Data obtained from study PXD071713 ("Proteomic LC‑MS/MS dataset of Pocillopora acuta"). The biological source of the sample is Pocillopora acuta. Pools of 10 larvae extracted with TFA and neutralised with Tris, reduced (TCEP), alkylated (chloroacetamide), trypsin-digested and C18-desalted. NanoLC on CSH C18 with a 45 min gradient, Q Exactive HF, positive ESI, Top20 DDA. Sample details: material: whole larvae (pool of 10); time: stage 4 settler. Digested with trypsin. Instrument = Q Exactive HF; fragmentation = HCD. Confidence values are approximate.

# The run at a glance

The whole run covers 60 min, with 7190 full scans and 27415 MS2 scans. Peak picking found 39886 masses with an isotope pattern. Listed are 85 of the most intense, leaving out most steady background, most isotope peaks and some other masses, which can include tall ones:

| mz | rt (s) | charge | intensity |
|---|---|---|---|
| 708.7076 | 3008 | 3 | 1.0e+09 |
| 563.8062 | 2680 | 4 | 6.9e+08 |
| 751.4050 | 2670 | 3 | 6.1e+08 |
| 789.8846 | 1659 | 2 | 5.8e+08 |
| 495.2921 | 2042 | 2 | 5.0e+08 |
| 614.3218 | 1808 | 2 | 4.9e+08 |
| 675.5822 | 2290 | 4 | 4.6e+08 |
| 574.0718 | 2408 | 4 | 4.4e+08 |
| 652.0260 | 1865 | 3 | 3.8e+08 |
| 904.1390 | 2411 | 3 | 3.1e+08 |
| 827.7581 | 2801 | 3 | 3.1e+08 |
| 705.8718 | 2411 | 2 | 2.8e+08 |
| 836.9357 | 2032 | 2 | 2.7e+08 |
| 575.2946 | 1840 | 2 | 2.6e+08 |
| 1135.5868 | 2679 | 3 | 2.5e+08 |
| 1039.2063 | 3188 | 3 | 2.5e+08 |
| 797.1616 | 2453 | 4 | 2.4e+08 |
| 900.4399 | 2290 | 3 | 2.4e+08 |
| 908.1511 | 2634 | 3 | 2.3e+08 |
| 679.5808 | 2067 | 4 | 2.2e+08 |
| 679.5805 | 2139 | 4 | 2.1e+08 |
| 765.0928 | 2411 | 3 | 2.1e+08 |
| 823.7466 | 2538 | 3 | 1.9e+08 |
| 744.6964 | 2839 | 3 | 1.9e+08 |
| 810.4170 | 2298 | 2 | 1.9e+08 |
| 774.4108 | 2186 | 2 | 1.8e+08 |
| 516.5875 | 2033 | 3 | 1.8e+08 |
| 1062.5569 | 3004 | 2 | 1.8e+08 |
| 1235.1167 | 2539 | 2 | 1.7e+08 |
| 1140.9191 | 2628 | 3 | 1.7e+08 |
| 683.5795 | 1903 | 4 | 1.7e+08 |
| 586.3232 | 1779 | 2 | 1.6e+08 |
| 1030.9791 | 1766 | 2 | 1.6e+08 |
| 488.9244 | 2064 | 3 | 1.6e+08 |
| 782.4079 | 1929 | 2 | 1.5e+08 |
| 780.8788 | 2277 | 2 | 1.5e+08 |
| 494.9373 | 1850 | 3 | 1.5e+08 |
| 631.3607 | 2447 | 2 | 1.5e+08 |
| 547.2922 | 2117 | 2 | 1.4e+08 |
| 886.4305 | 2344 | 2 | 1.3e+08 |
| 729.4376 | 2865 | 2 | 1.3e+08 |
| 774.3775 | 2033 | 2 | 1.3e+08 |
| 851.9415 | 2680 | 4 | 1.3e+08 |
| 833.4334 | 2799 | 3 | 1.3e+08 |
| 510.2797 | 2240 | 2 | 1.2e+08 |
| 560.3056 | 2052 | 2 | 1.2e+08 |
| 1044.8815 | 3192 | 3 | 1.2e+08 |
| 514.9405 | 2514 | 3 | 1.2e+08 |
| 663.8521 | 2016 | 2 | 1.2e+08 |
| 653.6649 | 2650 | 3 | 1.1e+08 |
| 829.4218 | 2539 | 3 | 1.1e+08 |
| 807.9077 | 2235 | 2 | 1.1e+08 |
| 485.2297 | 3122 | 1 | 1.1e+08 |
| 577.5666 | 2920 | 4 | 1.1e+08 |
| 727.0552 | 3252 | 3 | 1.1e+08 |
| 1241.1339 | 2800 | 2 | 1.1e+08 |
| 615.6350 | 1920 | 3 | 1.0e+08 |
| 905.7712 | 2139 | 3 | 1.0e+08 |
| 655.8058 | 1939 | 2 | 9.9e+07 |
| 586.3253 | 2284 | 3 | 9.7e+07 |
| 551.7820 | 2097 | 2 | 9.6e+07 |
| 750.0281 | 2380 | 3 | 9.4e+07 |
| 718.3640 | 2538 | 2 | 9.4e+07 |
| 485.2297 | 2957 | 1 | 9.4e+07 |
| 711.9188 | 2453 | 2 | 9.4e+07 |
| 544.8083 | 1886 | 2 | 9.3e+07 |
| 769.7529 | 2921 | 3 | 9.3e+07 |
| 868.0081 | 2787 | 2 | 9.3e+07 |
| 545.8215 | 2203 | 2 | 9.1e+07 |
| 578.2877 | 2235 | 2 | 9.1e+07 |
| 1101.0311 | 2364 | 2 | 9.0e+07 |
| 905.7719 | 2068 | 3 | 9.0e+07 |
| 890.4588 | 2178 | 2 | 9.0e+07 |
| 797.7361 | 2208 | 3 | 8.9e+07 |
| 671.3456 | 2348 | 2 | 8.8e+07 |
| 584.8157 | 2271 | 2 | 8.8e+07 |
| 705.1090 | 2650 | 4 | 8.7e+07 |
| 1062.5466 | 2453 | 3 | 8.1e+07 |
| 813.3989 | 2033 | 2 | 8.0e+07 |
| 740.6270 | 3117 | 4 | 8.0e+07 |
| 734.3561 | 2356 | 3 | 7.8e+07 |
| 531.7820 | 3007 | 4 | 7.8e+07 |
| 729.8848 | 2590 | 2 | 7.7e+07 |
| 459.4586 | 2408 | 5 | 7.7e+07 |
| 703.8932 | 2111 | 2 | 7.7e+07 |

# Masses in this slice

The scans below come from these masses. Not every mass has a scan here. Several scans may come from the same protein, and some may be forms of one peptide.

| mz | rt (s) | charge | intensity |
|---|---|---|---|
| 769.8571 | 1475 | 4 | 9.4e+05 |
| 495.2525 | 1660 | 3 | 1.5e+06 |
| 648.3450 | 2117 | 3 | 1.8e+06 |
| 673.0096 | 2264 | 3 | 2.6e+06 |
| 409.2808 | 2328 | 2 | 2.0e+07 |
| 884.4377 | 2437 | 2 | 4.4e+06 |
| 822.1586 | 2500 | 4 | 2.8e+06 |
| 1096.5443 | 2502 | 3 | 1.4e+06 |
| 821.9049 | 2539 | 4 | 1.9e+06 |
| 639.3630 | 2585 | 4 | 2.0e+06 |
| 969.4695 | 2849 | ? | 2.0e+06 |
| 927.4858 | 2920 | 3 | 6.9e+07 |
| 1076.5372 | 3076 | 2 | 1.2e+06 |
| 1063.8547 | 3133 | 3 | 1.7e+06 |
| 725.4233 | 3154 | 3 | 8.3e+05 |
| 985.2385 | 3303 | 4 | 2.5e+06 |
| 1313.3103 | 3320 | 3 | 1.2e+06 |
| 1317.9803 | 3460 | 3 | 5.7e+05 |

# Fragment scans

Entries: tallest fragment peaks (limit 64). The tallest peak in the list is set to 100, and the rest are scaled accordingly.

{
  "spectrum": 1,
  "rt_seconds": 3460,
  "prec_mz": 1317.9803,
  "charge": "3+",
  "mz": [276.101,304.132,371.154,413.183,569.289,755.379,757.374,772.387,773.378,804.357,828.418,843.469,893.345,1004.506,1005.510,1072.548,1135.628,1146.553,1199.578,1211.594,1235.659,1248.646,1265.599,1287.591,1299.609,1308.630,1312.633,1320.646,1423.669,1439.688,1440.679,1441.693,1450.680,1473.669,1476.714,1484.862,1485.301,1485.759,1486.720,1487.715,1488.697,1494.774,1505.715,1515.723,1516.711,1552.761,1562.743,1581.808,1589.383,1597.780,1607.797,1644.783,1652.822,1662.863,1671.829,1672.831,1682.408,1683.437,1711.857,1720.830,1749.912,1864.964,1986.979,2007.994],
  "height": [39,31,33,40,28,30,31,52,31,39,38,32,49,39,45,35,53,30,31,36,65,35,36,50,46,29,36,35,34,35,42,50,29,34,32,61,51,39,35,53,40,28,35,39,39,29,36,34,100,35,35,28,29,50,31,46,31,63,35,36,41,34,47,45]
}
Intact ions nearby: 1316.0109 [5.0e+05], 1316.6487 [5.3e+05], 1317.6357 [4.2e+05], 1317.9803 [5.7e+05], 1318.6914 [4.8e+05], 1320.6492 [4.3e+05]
Fragment annotation: -
Leading candidate: not identified

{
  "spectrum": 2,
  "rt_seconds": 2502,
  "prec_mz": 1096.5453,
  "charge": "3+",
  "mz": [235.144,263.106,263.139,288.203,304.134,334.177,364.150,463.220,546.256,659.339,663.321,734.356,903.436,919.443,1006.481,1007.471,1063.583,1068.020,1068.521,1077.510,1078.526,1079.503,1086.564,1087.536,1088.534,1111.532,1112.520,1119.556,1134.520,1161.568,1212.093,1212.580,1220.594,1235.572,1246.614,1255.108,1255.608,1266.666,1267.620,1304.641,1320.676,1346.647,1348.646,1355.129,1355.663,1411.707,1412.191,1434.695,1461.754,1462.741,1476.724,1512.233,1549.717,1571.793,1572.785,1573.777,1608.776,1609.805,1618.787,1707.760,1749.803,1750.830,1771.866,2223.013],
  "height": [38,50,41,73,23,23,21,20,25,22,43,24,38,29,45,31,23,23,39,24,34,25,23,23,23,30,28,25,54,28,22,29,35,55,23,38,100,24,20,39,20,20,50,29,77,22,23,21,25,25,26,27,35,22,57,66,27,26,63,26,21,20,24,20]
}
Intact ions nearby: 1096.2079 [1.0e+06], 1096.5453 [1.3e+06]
Fragment annotation:
  1255.608 y22++ isotope
  288.203 y2+
  1235.572 y11+
  1134.520 y10+
  1348.646 y12+
  263.139 b2+
  1304.641 y23++
  1068.521 y18++ isotope
  903.436 y7+
  235.144 a2+
  1255.108 y22++
  1111.532 y19++
  1461.754 y13+
  1771.866 y15+
  1077.510 y9+
  1068.020 y18++
  1063.583 b10+
  334.177 b3+
  1246.614 y22-NH3++
  1411.707 y25++
  659.339 b6-H2O+
  364.150 int(YAE)
  463.220 b4+
  1346.647 y24-NH3++
Leading candidate: VYAELTVSTVSPEHYFLLTGSSSEFHDLR at M+3
Confidence in the match: almost certain, 98%

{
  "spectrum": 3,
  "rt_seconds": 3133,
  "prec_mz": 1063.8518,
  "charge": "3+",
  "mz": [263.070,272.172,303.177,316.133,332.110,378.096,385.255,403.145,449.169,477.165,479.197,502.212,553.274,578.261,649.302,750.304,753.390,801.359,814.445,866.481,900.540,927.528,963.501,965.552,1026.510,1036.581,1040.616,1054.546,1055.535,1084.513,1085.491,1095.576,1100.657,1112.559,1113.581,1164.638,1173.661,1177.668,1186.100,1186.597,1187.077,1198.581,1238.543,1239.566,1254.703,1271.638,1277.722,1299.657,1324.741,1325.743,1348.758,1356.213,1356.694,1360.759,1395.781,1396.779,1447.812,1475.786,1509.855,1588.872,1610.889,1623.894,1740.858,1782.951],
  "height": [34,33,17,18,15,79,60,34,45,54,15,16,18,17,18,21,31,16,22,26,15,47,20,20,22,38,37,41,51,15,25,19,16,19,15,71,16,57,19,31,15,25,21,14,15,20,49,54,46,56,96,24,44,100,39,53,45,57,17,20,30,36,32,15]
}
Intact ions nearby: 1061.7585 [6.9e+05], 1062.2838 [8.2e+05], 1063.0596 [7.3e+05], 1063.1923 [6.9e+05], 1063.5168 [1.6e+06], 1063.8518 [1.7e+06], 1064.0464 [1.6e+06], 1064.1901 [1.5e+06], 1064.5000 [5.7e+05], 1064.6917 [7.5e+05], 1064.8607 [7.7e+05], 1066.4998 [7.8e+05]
Fragment annotation:
  1360.759 y13+
  378.096 b3+
  1475.786 y14+
  1299.657 y25++
  477.165 b4+
  1055.535 y20++
  449.169 a4+
  263.070 b2+
  1186.597 y22++ isotope
  1356.213 y26++
  1588.872 y15+
  1112.559 y21++
  1186.100 y22++
  303.177 y3+
  1100.657 y11+
  1782.951 y17+
  900.540 y9+
Leading candidate: M(+15.99)DDVLGGLFNPDDGHIDPYSLTQALAIGAR at M+2
Confidence in the match: highly likely, 90%

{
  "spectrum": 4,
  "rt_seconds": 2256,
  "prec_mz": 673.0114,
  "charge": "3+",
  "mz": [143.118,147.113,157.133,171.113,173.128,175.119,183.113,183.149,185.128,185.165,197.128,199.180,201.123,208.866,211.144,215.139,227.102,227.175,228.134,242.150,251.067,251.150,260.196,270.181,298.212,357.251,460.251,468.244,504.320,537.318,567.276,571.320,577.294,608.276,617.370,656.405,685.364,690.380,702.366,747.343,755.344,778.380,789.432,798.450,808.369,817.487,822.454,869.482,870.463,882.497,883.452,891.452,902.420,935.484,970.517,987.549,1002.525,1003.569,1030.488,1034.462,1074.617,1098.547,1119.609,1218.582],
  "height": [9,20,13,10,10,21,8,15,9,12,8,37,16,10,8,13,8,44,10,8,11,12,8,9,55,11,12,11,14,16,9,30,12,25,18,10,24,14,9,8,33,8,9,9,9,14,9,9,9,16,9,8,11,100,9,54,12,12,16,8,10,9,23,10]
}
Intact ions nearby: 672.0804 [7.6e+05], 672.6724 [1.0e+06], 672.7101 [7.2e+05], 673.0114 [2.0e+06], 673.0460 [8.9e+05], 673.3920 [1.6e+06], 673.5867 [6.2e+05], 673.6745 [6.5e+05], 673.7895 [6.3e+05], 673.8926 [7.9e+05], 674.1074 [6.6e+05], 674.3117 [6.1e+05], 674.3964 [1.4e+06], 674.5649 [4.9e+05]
Fragment annotation:
  987.549 y9+
  755.344 b7+
  608.276 b6+
  175.119 y1+
  1030.488 b9+
  690.380 y6+
  577.294 y5+
  902.420 b8+
  970.517 y9-NH3+
  789.432 y7+
Leading candidate: HELGGNFFQPTVLSDVTR
Confidence in the match: highly likely, 90%

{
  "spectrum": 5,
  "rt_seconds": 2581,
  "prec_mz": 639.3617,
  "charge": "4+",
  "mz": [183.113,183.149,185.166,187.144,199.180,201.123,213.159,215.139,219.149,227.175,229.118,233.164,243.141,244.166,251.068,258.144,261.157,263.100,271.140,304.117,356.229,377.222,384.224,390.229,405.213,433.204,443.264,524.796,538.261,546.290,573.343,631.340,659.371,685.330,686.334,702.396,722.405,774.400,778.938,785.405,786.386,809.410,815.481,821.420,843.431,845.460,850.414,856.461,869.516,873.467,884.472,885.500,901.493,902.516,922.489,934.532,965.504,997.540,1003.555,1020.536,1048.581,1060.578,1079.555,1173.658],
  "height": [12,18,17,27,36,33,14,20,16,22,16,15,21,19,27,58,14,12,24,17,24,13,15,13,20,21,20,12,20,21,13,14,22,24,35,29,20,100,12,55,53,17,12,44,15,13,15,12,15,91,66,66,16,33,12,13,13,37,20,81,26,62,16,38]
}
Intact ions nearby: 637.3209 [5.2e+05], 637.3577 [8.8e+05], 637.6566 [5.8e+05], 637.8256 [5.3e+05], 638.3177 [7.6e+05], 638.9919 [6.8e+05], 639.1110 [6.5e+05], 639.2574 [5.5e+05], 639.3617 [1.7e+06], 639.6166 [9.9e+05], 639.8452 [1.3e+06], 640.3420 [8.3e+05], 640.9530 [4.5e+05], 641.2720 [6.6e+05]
Fragment annotation:
  885.500 y8-NH3+
  884.472 b8+
  1060.578 y10+
  785.405 b7+
  1173.658 y11+
  997.540 b9+
  686.334 b6+
  902.516 y8+
  201.123 y2-NH3+
  702.396 y6+
  271.140 int(GGGV)
  1003.555 y9+
  722.405 y15++
  815.481 y7+
  778.938 y16++
Leading candidate: LKEDAEVVIIGGGVLGTSIAYHLAK at M+1
Confidence in the match: highly likely, 90%

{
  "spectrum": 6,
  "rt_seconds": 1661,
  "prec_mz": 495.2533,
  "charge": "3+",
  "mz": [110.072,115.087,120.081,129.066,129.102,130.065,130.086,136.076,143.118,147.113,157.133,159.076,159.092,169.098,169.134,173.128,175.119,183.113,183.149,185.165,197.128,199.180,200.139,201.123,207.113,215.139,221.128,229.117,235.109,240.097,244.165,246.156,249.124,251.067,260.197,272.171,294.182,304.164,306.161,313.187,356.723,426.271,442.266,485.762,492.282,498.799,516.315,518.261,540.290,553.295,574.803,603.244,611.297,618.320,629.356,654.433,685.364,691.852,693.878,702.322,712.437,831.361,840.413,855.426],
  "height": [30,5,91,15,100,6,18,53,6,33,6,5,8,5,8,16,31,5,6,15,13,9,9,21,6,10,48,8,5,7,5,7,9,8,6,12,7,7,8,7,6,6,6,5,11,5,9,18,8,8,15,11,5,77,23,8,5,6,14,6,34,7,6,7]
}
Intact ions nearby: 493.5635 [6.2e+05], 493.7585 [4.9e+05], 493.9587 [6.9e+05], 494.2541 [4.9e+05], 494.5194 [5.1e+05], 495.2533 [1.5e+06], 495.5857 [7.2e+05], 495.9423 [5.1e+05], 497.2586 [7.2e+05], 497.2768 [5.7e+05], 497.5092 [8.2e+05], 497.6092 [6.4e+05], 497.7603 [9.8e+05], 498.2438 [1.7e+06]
Fragment annotation:
  120.081 imm F
  618.320 y10++
  136.076 imm Y
  221.128 a2+
  175.119 y1+
  518.261 y8++
  574.803 y9++
  249.124 b2+
  855.426 y7-NH3+
  691.852 y11++
Leading candidate: TFSLYANVRPC(+57.02)R
Confidence in the match: highly likely, 90%

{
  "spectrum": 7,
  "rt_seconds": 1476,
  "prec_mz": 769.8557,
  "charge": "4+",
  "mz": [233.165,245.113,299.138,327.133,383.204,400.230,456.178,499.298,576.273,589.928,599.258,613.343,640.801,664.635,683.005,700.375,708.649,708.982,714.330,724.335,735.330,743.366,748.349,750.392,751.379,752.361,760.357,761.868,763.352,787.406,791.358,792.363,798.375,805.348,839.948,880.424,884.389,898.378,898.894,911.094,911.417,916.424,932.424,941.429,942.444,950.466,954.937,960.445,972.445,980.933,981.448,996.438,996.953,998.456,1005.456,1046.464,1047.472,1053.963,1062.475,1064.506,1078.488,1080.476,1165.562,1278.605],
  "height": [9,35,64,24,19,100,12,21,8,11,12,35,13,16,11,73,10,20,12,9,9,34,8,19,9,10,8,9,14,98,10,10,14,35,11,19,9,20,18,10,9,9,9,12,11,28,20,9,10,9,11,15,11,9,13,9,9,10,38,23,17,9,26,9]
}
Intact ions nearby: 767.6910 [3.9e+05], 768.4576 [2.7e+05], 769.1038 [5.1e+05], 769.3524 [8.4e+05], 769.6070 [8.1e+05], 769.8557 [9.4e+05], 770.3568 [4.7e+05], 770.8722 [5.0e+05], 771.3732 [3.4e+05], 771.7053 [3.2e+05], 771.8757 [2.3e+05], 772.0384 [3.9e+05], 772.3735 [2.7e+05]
Fragment annotation:
  400.230 y3+
  787.406 y7+
  700.375 y6+
  299.138 a2+
  1062.475 b16++
  613.343 y5+
  805.348 b12++
  950.466 y8+
  1165.562 y10+
  327.133 b2+
  1064.506 y9+
  499.298 y4+
  954.937 b14++
  708.982 b16+++ isotope
  898.378 b13++
  383.204 y3-NH3+
  1078.488 b8+
  996.438 b15-H2O++
  1005.456 b15++
  456.178 b3+
  941.429 b7+
  599.258 b13+++
  996.953 b15-NH3++
  708.649 b16+++
  1053.963 b16-NH3++
  998.456 y16++
  1047.472 y9-NH3+
  916.424 y22+++
Leading candidate: YYELDKEHPHC(+57.02)HWLTNYSSNVPQR at M+3
Confidence in the match: almost certain, 99%

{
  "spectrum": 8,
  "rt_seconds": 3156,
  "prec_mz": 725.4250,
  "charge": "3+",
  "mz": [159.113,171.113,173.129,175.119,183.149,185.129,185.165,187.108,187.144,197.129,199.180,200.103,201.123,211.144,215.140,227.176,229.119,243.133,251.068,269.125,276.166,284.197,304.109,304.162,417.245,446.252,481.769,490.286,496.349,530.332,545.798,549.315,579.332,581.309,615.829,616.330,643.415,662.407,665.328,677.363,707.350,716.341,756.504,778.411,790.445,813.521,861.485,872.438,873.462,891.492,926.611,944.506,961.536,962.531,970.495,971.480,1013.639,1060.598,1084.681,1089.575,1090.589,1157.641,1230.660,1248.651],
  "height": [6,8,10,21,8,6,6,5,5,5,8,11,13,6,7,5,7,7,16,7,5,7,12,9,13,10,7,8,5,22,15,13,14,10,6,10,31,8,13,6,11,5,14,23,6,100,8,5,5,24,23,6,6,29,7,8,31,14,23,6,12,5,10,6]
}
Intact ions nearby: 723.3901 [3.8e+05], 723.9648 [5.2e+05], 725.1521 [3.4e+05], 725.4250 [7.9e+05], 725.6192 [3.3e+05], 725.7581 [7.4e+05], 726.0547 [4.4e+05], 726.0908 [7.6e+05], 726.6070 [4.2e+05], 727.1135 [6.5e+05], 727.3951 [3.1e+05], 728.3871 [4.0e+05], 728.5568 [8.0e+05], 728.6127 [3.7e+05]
Fragment annotation:
  813.521 y7+
  643.415 y5+
  1013.639 y9+
  962.531 b9+
  891.492 b8+
  926.611 y8+
  1084.681 y10+
  778.411 b7+
  530.332 y4+
  175.119 y1+
  545.798 b10++
  756.504 y6+
  417.245 y3+
  665.328 b6+
  201.123 int(LS)
  1090.589 b10+
  200.103 int(AQ)
  1230.660 b12-H2O+
  173.129 int(LS-CO)
  446.252 b8++
  616.330 b12-NH3++
  581.309 b11++
  304.162 y2+
  171.113 a2+
  199.180 int(IL-CO)
  183.149 int(PL-CO)
  284.197 a3+
  243.133 int(EI)
  215.140 int(EI-CO)
  481.769 b9++
  211.144 int(PL)
  1248.651 b12+
  615.829 b12-H2O++
  677.363 int(PLSHEI)
  185.129 int(LA)
  227.176 int(IL)
Leading candidate: TPLSHEILAQASLGLLLLER
Confidence in the match: almost certain, 98%

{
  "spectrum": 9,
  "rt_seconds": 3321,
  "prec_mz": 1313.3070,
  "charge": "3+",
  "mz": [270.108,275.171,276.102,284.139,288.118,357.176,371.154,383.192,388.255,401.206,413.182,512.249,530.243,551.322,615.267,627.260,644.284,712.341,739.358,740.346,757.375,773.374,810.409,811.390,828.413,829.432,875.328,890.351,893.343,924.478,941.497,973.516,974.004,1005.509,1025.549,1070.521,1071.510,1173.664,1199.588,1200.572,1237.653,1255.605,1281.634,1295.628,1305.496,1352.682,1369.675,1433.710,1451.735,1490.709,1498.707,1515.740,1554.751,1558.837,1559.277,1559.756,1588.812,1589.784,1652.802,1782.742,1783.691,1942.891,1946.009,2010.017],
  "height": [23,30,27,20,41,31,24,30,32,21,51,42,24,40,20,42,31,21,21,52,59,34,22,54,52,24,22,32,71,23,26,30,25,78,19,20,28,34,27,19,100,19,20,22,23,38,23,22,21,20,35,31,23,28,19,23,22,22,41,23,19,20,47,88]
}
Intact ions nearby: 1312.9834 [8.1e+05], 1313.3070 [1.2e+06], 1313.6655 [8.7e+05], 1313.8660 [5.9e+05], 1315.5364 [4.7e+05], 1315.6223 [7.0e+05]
Fragment annotation:
  757.375 b7+
  811.390 b8-NH3+
  740.346 b7-NH3+
  828.413 b8+
  627.260 b6-NH3+
  288.118 b3+
  551.322 y5+
  1498.707 y26++
  388.255 y4+
  644.284 b6+
  357.176 int(LEN)
  275.171 y3+
  383.192 b4-H2O+
  1199.588 b11+
  941.497 b9+
  530.243 b5+
  924.478 b9-NH3+
  1369.675 y24++
  270.108 b3-H2O+
  1295.628 b12-NH3+
  810.409 b8-H2O+
  401.206 b4+
  739.358 b7-H2O+
  1070.521 b10+
  1255.605 y22++
Leading candidate: ADTLENLALEEIDQSN(+0.98)SVPFIHYDPDTLMIYLAGK at M+1
Confidence in the match: more likely than not, 70%
Alternative assignments: ADTLENLALEEIDQ(+0.98)SNSVPFIHYDPDTLMIYLAGK at M+1 (less likely, 20%)

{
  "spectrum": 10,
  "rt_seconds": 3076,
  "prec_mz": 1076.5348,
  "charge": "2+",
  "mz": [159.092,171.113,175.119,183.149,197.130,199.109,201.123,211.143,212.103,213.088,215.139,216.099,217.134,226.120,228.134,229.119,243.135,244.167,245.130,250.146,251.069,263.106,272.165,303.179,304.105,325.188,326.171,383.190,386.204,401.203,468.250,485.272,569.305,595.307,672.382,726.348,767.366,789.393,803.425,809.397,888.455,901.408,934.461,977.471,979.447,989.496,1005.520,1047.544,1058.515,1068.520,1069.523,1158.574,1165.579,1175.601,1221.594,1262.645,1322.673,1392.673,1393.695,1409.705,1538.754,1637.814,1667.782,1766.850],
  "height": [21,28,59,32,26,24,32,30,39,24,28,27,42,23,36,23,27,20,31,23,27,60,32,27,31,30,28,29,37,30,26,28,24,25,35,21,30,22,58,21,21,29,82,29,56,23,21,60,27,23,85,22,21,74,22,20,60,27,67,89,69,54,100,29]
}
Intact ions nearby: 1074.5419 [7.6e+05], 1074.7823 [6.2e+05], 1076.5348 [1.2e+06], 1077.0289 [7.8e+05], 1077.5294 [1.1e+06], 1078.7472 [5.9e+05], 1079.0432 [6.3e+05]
Fragment annotation:
  1667.782 y13+
  1409.705 y11+
  934.461 y7+
  1175.601 y9+
  1538.754 y12+
  1322.673 y10+
  1047.544 y8+
  175.119 y1+
  803.425 y6+
  386.204 b4+
  228.134 int(LN)
  672.382 y5+
  272.165 b3+
  201.123 int(VE-CO)
  1766.850 y14+
  977.471 b9+
  485.272 b5+
  171.113 int(GL)
  303.179 y2+
  1392.673 y11-NH3+
  468.250 b5-NH3+
  229.119 int(VE)
  1158.574 y9-NH3+
  244.167 a3+
Leading candidate: TGLNVEESFQLMMQQIQR
Confidence in the match: almost certain, 99%

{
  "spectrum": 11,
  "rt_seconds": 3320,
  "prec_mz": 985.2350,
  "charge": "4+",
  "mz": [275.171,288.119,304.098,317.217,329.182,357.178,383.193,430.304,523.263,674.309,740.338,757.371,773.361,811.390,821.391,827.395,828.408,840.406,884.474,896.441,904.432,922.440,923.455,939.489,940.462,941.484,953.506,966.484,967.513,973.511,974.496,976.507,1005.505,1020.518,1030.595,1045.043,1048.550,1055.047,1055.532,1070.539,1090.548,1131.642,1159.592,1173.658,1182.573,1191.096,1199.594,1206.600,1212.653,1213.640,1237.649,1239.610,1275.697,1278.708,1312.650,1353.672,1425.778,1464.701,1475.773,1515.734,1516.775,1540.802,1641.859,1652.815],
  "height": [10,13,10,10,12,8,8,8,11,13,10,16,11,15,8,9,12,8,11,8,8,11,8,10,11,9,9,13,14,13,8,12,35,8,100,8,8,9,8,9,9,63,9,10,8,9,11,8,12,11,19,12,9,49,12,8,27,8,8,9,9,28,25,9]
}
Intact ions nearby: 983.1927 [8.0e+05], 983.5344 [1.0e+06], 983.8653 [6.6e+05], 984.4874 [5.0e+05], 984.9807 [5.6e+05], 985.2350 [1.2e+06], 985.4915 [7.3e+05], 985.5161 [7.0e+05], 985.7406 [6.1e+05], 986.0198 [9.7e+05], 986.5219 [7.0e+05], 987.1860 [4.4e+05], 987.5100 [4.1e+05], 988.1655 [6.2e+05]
Fragment annotation:
  757.371 b7+
  811.390 b8-NH3+
  288.119 b3+
  828.408 b8+
  1312.650 b12+
  940.462 y16-NH3++
  1199.594 b11+
  275.171 y3+
  740.338 b7-NH3+
  1070.539 b10+
  1191.096 y21++
  1090.548 y19++
  941.484 b9+
  383.193 b4-H2O+
  1182.573 b11-NH3+
Leading candidate: ADTLENLALEEIDQSNSVPFIHYDPDTLMIYLAGK at M+2
Confidence in the match: more likely than not, 80%
Alternative assignments: ADTLENLALEEIDQ(+0.98)SNSVPFIHYDPDTLMIYLAGK at M+1 (less likely, 5%)
A deamidated peptide is hard to tell from a heavier isotope of the unmodified one.

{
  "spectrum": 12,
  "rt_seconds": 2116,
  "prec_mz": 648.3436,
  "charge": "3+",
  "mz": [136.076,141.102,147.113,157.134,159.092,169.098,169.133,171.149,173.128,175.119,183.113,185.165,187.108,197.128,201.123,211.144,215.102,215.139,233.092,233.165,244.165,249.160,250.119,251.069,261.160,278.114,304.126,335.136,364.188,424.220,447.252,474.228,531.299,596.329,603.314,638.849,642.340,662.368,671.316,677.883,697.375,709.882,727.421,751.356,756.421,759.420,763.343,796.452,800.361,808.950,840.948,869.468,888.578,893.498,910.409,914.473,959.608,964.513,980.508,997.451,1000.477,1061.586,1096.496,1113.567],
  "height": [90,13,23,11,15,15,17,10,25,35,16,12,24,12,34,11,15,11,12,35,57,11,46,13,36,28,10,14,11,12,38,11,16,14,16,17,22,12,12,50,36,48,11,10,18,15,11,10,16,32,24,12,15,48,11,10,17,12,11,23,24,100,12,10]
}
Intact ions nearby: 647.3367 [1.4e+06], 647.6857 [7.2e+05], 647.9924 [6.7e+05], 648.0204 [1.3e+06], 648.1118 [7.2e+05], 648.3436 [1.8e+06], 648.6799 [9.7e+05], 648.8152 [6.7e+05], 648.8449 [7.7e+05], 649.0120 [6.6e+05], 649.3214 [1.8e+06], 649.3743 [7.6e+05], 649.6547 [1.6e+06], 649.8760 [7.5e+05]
Fragment annotation:
  1061.586 y10+
  136.076 imm Y
  893.498 y8+
  250.119 a2+
  447.252 y8++
  697.375 y6+
  175.119 y1+
  278.114 b2+
  642.340 p-H2O+++
  531.299 y10++
  596.329 y5+
  335.136 b3+
  364.188 int(SLY)
Leading candidate: NYGASLYLPAPVTGLNHR
Confidence in the match: highly likely, 90%

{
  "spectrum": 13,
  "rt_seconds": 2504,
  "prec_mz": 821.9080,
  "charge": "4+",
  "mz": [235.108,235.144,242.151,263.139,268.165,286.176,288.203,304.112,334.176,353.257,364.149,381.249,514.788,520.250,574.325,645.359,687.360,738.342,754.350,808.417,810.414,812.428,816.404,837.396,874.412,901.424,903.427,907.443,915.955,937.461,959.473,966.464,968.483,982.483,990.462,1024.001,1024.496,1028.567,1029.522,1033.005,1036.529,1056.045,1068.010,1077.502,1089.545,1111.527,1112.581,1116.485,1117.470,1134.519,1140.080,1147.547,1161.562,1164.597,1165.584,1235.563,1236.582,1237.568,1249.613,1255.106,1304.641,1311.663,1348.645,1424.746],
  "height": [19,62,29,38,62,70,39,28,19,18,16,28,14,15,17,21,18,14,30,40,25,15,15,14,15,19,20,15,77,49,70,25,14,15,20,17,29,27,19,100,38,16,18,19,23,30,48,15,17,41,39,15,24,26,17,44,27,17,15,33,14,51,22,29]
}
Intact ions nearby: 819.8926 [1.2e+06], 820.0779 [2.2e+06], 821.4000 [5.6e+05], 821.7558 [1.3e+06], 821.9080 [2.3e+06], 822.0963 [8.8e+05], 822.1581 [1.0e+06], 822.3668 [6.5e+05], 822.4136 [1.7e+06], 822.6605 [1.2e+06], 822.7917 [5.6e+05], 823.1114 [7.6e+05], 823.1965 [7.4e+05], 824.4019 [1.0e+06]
Fragment annotation:
  235.144 a2+
  1235.563 y11+
  1134.519 y10+
  288.203 y2+
  263.139 b2+
  1255.106 y22++
  1111.527 y19++
  304.112 int(SSE)
  1348.645 y12+
  990.462 y8+
  903.427 y7+
  1077.502 y9+
  334.176 b3+
  687.360 y5+
  1068.010 y18++
  364.149 int(YAE)
  816.404 y6+
  1304.641 y23++
Leading candidate: VYAELTVSTVSPEHYFLLTGSSSEFHDLR
Confidence in the match: almost certain, 99%

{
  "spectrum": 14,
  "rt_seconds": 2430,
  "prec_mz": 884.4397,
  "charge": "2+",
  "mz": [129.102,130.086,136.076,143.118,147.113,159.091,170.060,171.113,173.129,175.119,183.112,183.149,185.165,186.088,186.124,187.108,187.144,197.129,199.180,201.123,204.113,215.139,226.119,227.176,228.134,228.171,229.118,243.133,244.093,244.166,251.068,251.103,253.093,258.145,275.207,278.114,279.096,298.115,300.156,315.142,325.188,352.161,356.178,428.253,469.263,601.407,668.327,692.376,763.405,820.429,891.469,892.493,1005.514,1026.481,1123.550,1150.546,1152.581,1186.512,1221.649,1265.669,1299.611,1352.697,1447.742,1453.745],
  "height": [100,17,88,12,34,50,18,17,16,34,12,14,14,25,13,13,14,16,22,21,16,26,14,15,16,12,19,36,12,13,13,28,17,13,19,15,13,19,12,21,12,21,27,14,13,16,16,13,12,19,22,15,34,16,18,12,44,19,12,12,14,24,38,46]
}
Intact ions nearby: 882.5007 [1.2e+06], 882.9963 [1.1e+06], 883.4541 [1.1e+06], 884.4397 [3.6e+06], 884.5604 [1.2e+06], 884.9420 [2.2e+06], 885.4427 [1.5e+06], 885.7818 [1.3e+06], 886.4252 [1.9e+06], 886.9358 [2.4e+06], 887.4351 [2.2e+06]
Fragment annotation:
  159.091 imm W
  1453.745 y12+
  1152.581 y9+
  175.119 y1+
  1005.514 y8+
  1352.697 y11+
  891.469 y7+
  315.142 b2+
  820.429 y6+
  692.376 y5+
  1265.669 y10+
Leading candidate: WQTSLFNAQFQIER
Confidence in the match: almost certain, 99%

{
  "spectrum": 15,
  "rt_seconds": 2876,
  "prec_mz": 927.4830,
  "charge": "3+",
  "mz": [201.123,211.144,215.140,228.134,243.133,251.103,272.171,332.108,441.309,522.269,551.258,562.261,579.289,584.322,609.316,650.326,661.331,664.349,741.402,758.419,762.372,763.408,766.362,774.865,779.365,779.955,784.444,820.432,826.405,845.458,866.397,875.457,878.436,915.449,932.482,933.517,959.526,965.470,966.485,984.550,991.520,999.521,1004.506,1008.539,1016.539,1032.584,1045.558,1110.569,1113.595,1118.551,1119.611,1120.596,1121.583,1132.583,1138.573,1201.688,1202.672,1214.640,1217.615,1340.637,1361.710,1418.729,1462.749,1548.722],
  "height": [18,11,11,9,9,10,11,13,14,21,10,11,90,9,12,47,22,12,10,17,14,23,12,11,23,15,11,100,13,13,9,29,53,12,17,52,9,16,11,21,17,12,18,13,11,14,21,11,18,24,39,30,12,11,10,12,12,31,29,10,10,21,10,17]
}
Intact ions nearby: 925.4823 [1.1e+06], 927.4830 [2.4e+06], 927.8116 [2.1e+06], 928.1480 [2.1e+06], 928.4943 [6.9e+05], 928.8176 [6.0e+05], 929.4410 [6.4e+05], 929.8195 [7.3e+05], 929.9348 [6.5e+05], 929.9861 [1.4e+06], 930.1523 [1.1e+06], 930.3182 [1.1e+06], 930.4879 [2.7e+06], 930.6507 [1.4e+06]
Fragment annotation:
  820.432 y8+
  579.289 y5+
  933.517 y9+
  650.326 y6+
  1119.611 y11+
  1217.615 b11+
  875.457 b8+
  1118.551 b10+
  763.408 y7+
  661.331 b6+
  522.269 y4+
  1004.506 b9+
  201.123 int(VT)
  1548.722 b14+
  1032.584 y10+
  762.372 b7+
  332.108 int(TDD)
  609.316 b11++
  915.449 b17-H2O++
  774.865 b14++
  215.140 int(TI)
  272.171 a3+
  562.261 b5+
  551.258 b10-NH3++
  251.103 int(YS)
  1462.749 y14+
  866.397 b16-NH3++
  243.133 int(IE)
Leading candidate: KGNFDVTIENVTDDISVLGIAGPYSR
Confidence in the match: highly likely, 90%

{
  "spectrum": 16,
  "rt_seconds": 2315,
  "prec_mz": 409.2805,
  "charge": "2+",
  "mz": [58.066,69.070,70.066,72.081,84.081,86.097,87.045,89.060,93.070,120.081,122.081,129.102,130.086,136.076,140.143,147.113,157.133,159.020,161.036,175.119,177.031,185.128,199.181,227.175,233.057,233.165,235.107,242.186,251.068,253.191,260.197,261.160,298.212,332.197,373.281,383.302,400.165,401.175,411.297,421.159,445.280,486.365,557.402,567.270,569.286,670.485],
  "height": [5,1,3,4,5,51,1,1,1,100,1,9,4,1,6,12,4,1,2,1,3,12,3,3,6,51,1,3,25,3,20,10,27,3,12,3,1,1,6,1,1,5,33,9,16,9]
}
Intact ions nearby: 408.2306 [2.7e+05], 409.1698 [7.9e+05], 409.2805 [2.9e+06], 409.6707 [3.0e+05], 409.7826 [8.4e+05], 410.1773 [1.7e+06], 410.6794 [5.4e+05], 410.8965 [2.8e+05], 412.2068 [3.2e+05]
Fragment annotation:
  120.081 imm F
  233.165 a2+
  86.097 imm L/I
  557.402 y5+
  298.212 int(LAI)
  260.197 y2+
  185.128 int(LA)
  147.113 y1+
  373.281 y3+
  261.160 b2+
  670.485 y6+
  129.102 y1-H2O+
  411.297 int(LAII)
  486.365 y4+
  84.081 imm K-NH3
  130.086 y1-NH3+
  157.133 int(LA-CO)
  227.175 int(II)
  332.197 b3+
  199.181 int(II-CO)
  242.186 y2-H2O+
  445.280 b4+
Leading candidate: FLAIILK
Confidence in the match: less likely, 25%
Alternative assignments: FIALLLK (less likely, 25%); FLALLLK (less likely, 25%); FLALILK (less likely, 25%)
I/L variants: identical fragment masses.

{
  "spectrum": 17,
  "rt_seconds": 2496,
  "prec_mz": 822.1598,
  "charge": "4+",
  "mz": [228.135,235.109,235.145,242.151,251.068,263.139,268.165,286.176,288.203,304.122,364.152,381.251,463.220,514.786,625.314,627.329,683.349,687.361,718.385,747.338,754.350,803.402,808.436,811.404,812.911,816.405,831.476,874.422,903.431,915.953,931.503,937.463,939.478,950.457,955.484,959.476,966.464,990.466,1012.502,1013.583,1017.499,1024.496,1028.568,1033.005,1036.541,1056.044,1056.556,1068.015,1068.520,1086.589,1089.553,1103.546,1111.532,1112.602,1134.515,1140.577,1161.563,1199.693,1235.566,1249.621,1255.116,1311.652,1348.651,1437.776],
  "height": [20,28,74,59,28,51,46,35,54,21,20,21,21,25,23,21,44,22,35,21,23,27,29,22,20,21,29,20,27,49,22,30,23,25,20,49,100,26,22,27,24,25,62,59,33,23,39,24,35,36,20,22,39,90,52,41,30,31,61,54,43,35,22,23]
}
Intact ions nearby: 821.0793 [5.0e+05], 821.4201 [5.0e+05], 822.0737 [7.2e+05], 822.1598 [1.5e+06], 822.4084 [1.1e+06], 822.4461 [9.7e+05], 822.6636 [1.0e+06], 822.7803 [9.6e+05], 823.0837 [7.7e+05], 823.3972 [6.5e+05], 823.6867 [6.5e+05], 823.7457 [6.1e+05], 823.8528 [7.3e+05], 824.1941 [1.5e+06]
Fragment annotation:
  235.145 a2+
  1235.566 y11+
  288.203 y2+
  1134.515 y10+
  263.139 b2+
  1255.116 y22++
  1111.532 y19++
  1068.520 y18++ isotope
  903.431 y7+
  990.466 y8+
  1068.015 y18++
  1348.651 y12+
  687.361 y5+
  463.220 b4+
  816.405 y6+
  364.152 int(YAE)
Leading candidate: VYAELTVSTVSPEHYFLLTGSSSEFHDLR at M+1
Confidence in the match: highly likely, 90%

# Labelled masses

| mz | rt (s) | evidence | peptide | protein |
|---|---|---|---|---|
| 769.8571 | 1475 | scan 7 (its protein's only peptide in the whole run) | YYELDKEHPHC(+57.02)HWLTNYSSNVPQR at M+3 | Coronin (A0A3M6T8J8) (rests on one peptide) |
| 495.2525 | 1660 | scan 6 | TFSLYANVRPC(+57.02)R | Isocitrate dehydrogenase [NAD] subunit, mitochondrial (A0AAU9VTC5) |
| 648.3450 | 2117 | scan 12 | NYGASLYLPAPVTGLNHR | Dimethylglycine dehydrogenase (A0A3M6T5L6) |
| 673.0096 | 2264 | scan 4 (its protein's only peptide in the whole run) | HELGGNFFQPTVLSDVTR | Succinate-semialdehyde dehydrogenase, mitochondrial (A0A3M6US60) (rests on one peptide) |
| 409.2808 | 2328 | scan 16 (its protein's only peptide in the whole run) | FLAIILK (I or L uncertain) | Coronin (A0A3M6T8J8) (rests on one peptide) |
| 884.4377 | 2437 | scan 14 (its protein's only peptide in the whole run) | WQTSLFNAQFQIER | LDLR chaperone MESD (A0A3M6V1X2) (rests on one peptide) |
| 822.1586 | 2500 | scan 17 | VYAELTVSTVSPEHYFLLTGSSSEFHDLR at M+1 | Dimethylglycine dehydrogenase (A0A3M6T5L6) |
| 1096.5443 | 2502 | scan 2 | VYAELTVSTVSPEHYFLLTGSSSEFHDLR at M+3 | Dimethylglycine dehydrogenase (A0A3M6T5L6) |
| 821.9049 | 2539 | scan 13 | VYAELTVSTVSPEHYFLLTGSSSEFHDLR | Dimethylglycine dehydrogenase (A0A3M6T5L6) |
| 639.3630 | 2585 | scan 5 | LKEDAEVVIIGGGVLGTSIAYHLAK at M+1 | Dimethylglycine dehydrogenase (A0A3M6T5L6) |
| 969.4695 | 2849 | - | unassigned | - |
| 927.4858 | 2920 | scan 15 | KGNFDVTIENVTDDISVLGIAGPYSR | Dimethylglycine dehydrogenase (A0A3M6T5L6) |
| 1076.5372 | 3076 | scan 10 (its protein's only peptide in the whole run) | TGLNVEESFQLMMQQIQR | Small monomeric GTPase (A0A3M6TXY4) (rests on one peptide) |
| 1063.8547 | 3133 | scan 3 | M(+15.99)DDVLGGLFNPDDGHIDPYSLTQALAIGAR at M+2 | Dimethylglycine dehydrogenase (A0A3M6T5L6) |
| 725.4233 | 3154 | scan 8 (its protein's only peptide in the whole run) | TPLSHEILAQASLGLLLLER | Methylcrotonoyl-CoA carboxylase subunit alpha, mitochondrial (A0A3M6V0E4) (rests on one peptide) |
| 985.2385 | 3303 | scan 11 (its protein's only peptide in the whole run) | ADTLENLALEEIDQSNSVPFIHYDPDTLMIYLAGK at M+2 (uncertain) | Coronin (A0A3M6T8J8) (rests on one peptide) |
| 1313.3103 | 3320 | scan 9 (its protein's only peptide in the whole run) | ADTLENLALEEIDQSN(+0.98)SVPFIHYDPDTLMIYLAGK at M+1 (uncertain) | Coronin (A0A3M6T8J8) (rests on one peptide) |
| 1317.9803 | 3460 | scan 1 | unassigned | - |

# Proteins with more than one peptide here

- Scans 2, 3, 5, 12, 13, 15 and 17: 5 peptides of Dimethylglycine dehydrogenase (pdam_00015006, A0A3M6T5L6, Pocillopora damicornis). These scans cover residues 51-75, 183-230, 581-609 and 617-642 of its 875 residues.
- Scans 7, 9, 11 and 16: 3 peptides of Coronin (pdam_00006597, A0A3M6T8J8, Pocillopora damicornis). These scans cover residues 45-51, 252-286 and 293-316 of its 459 residues.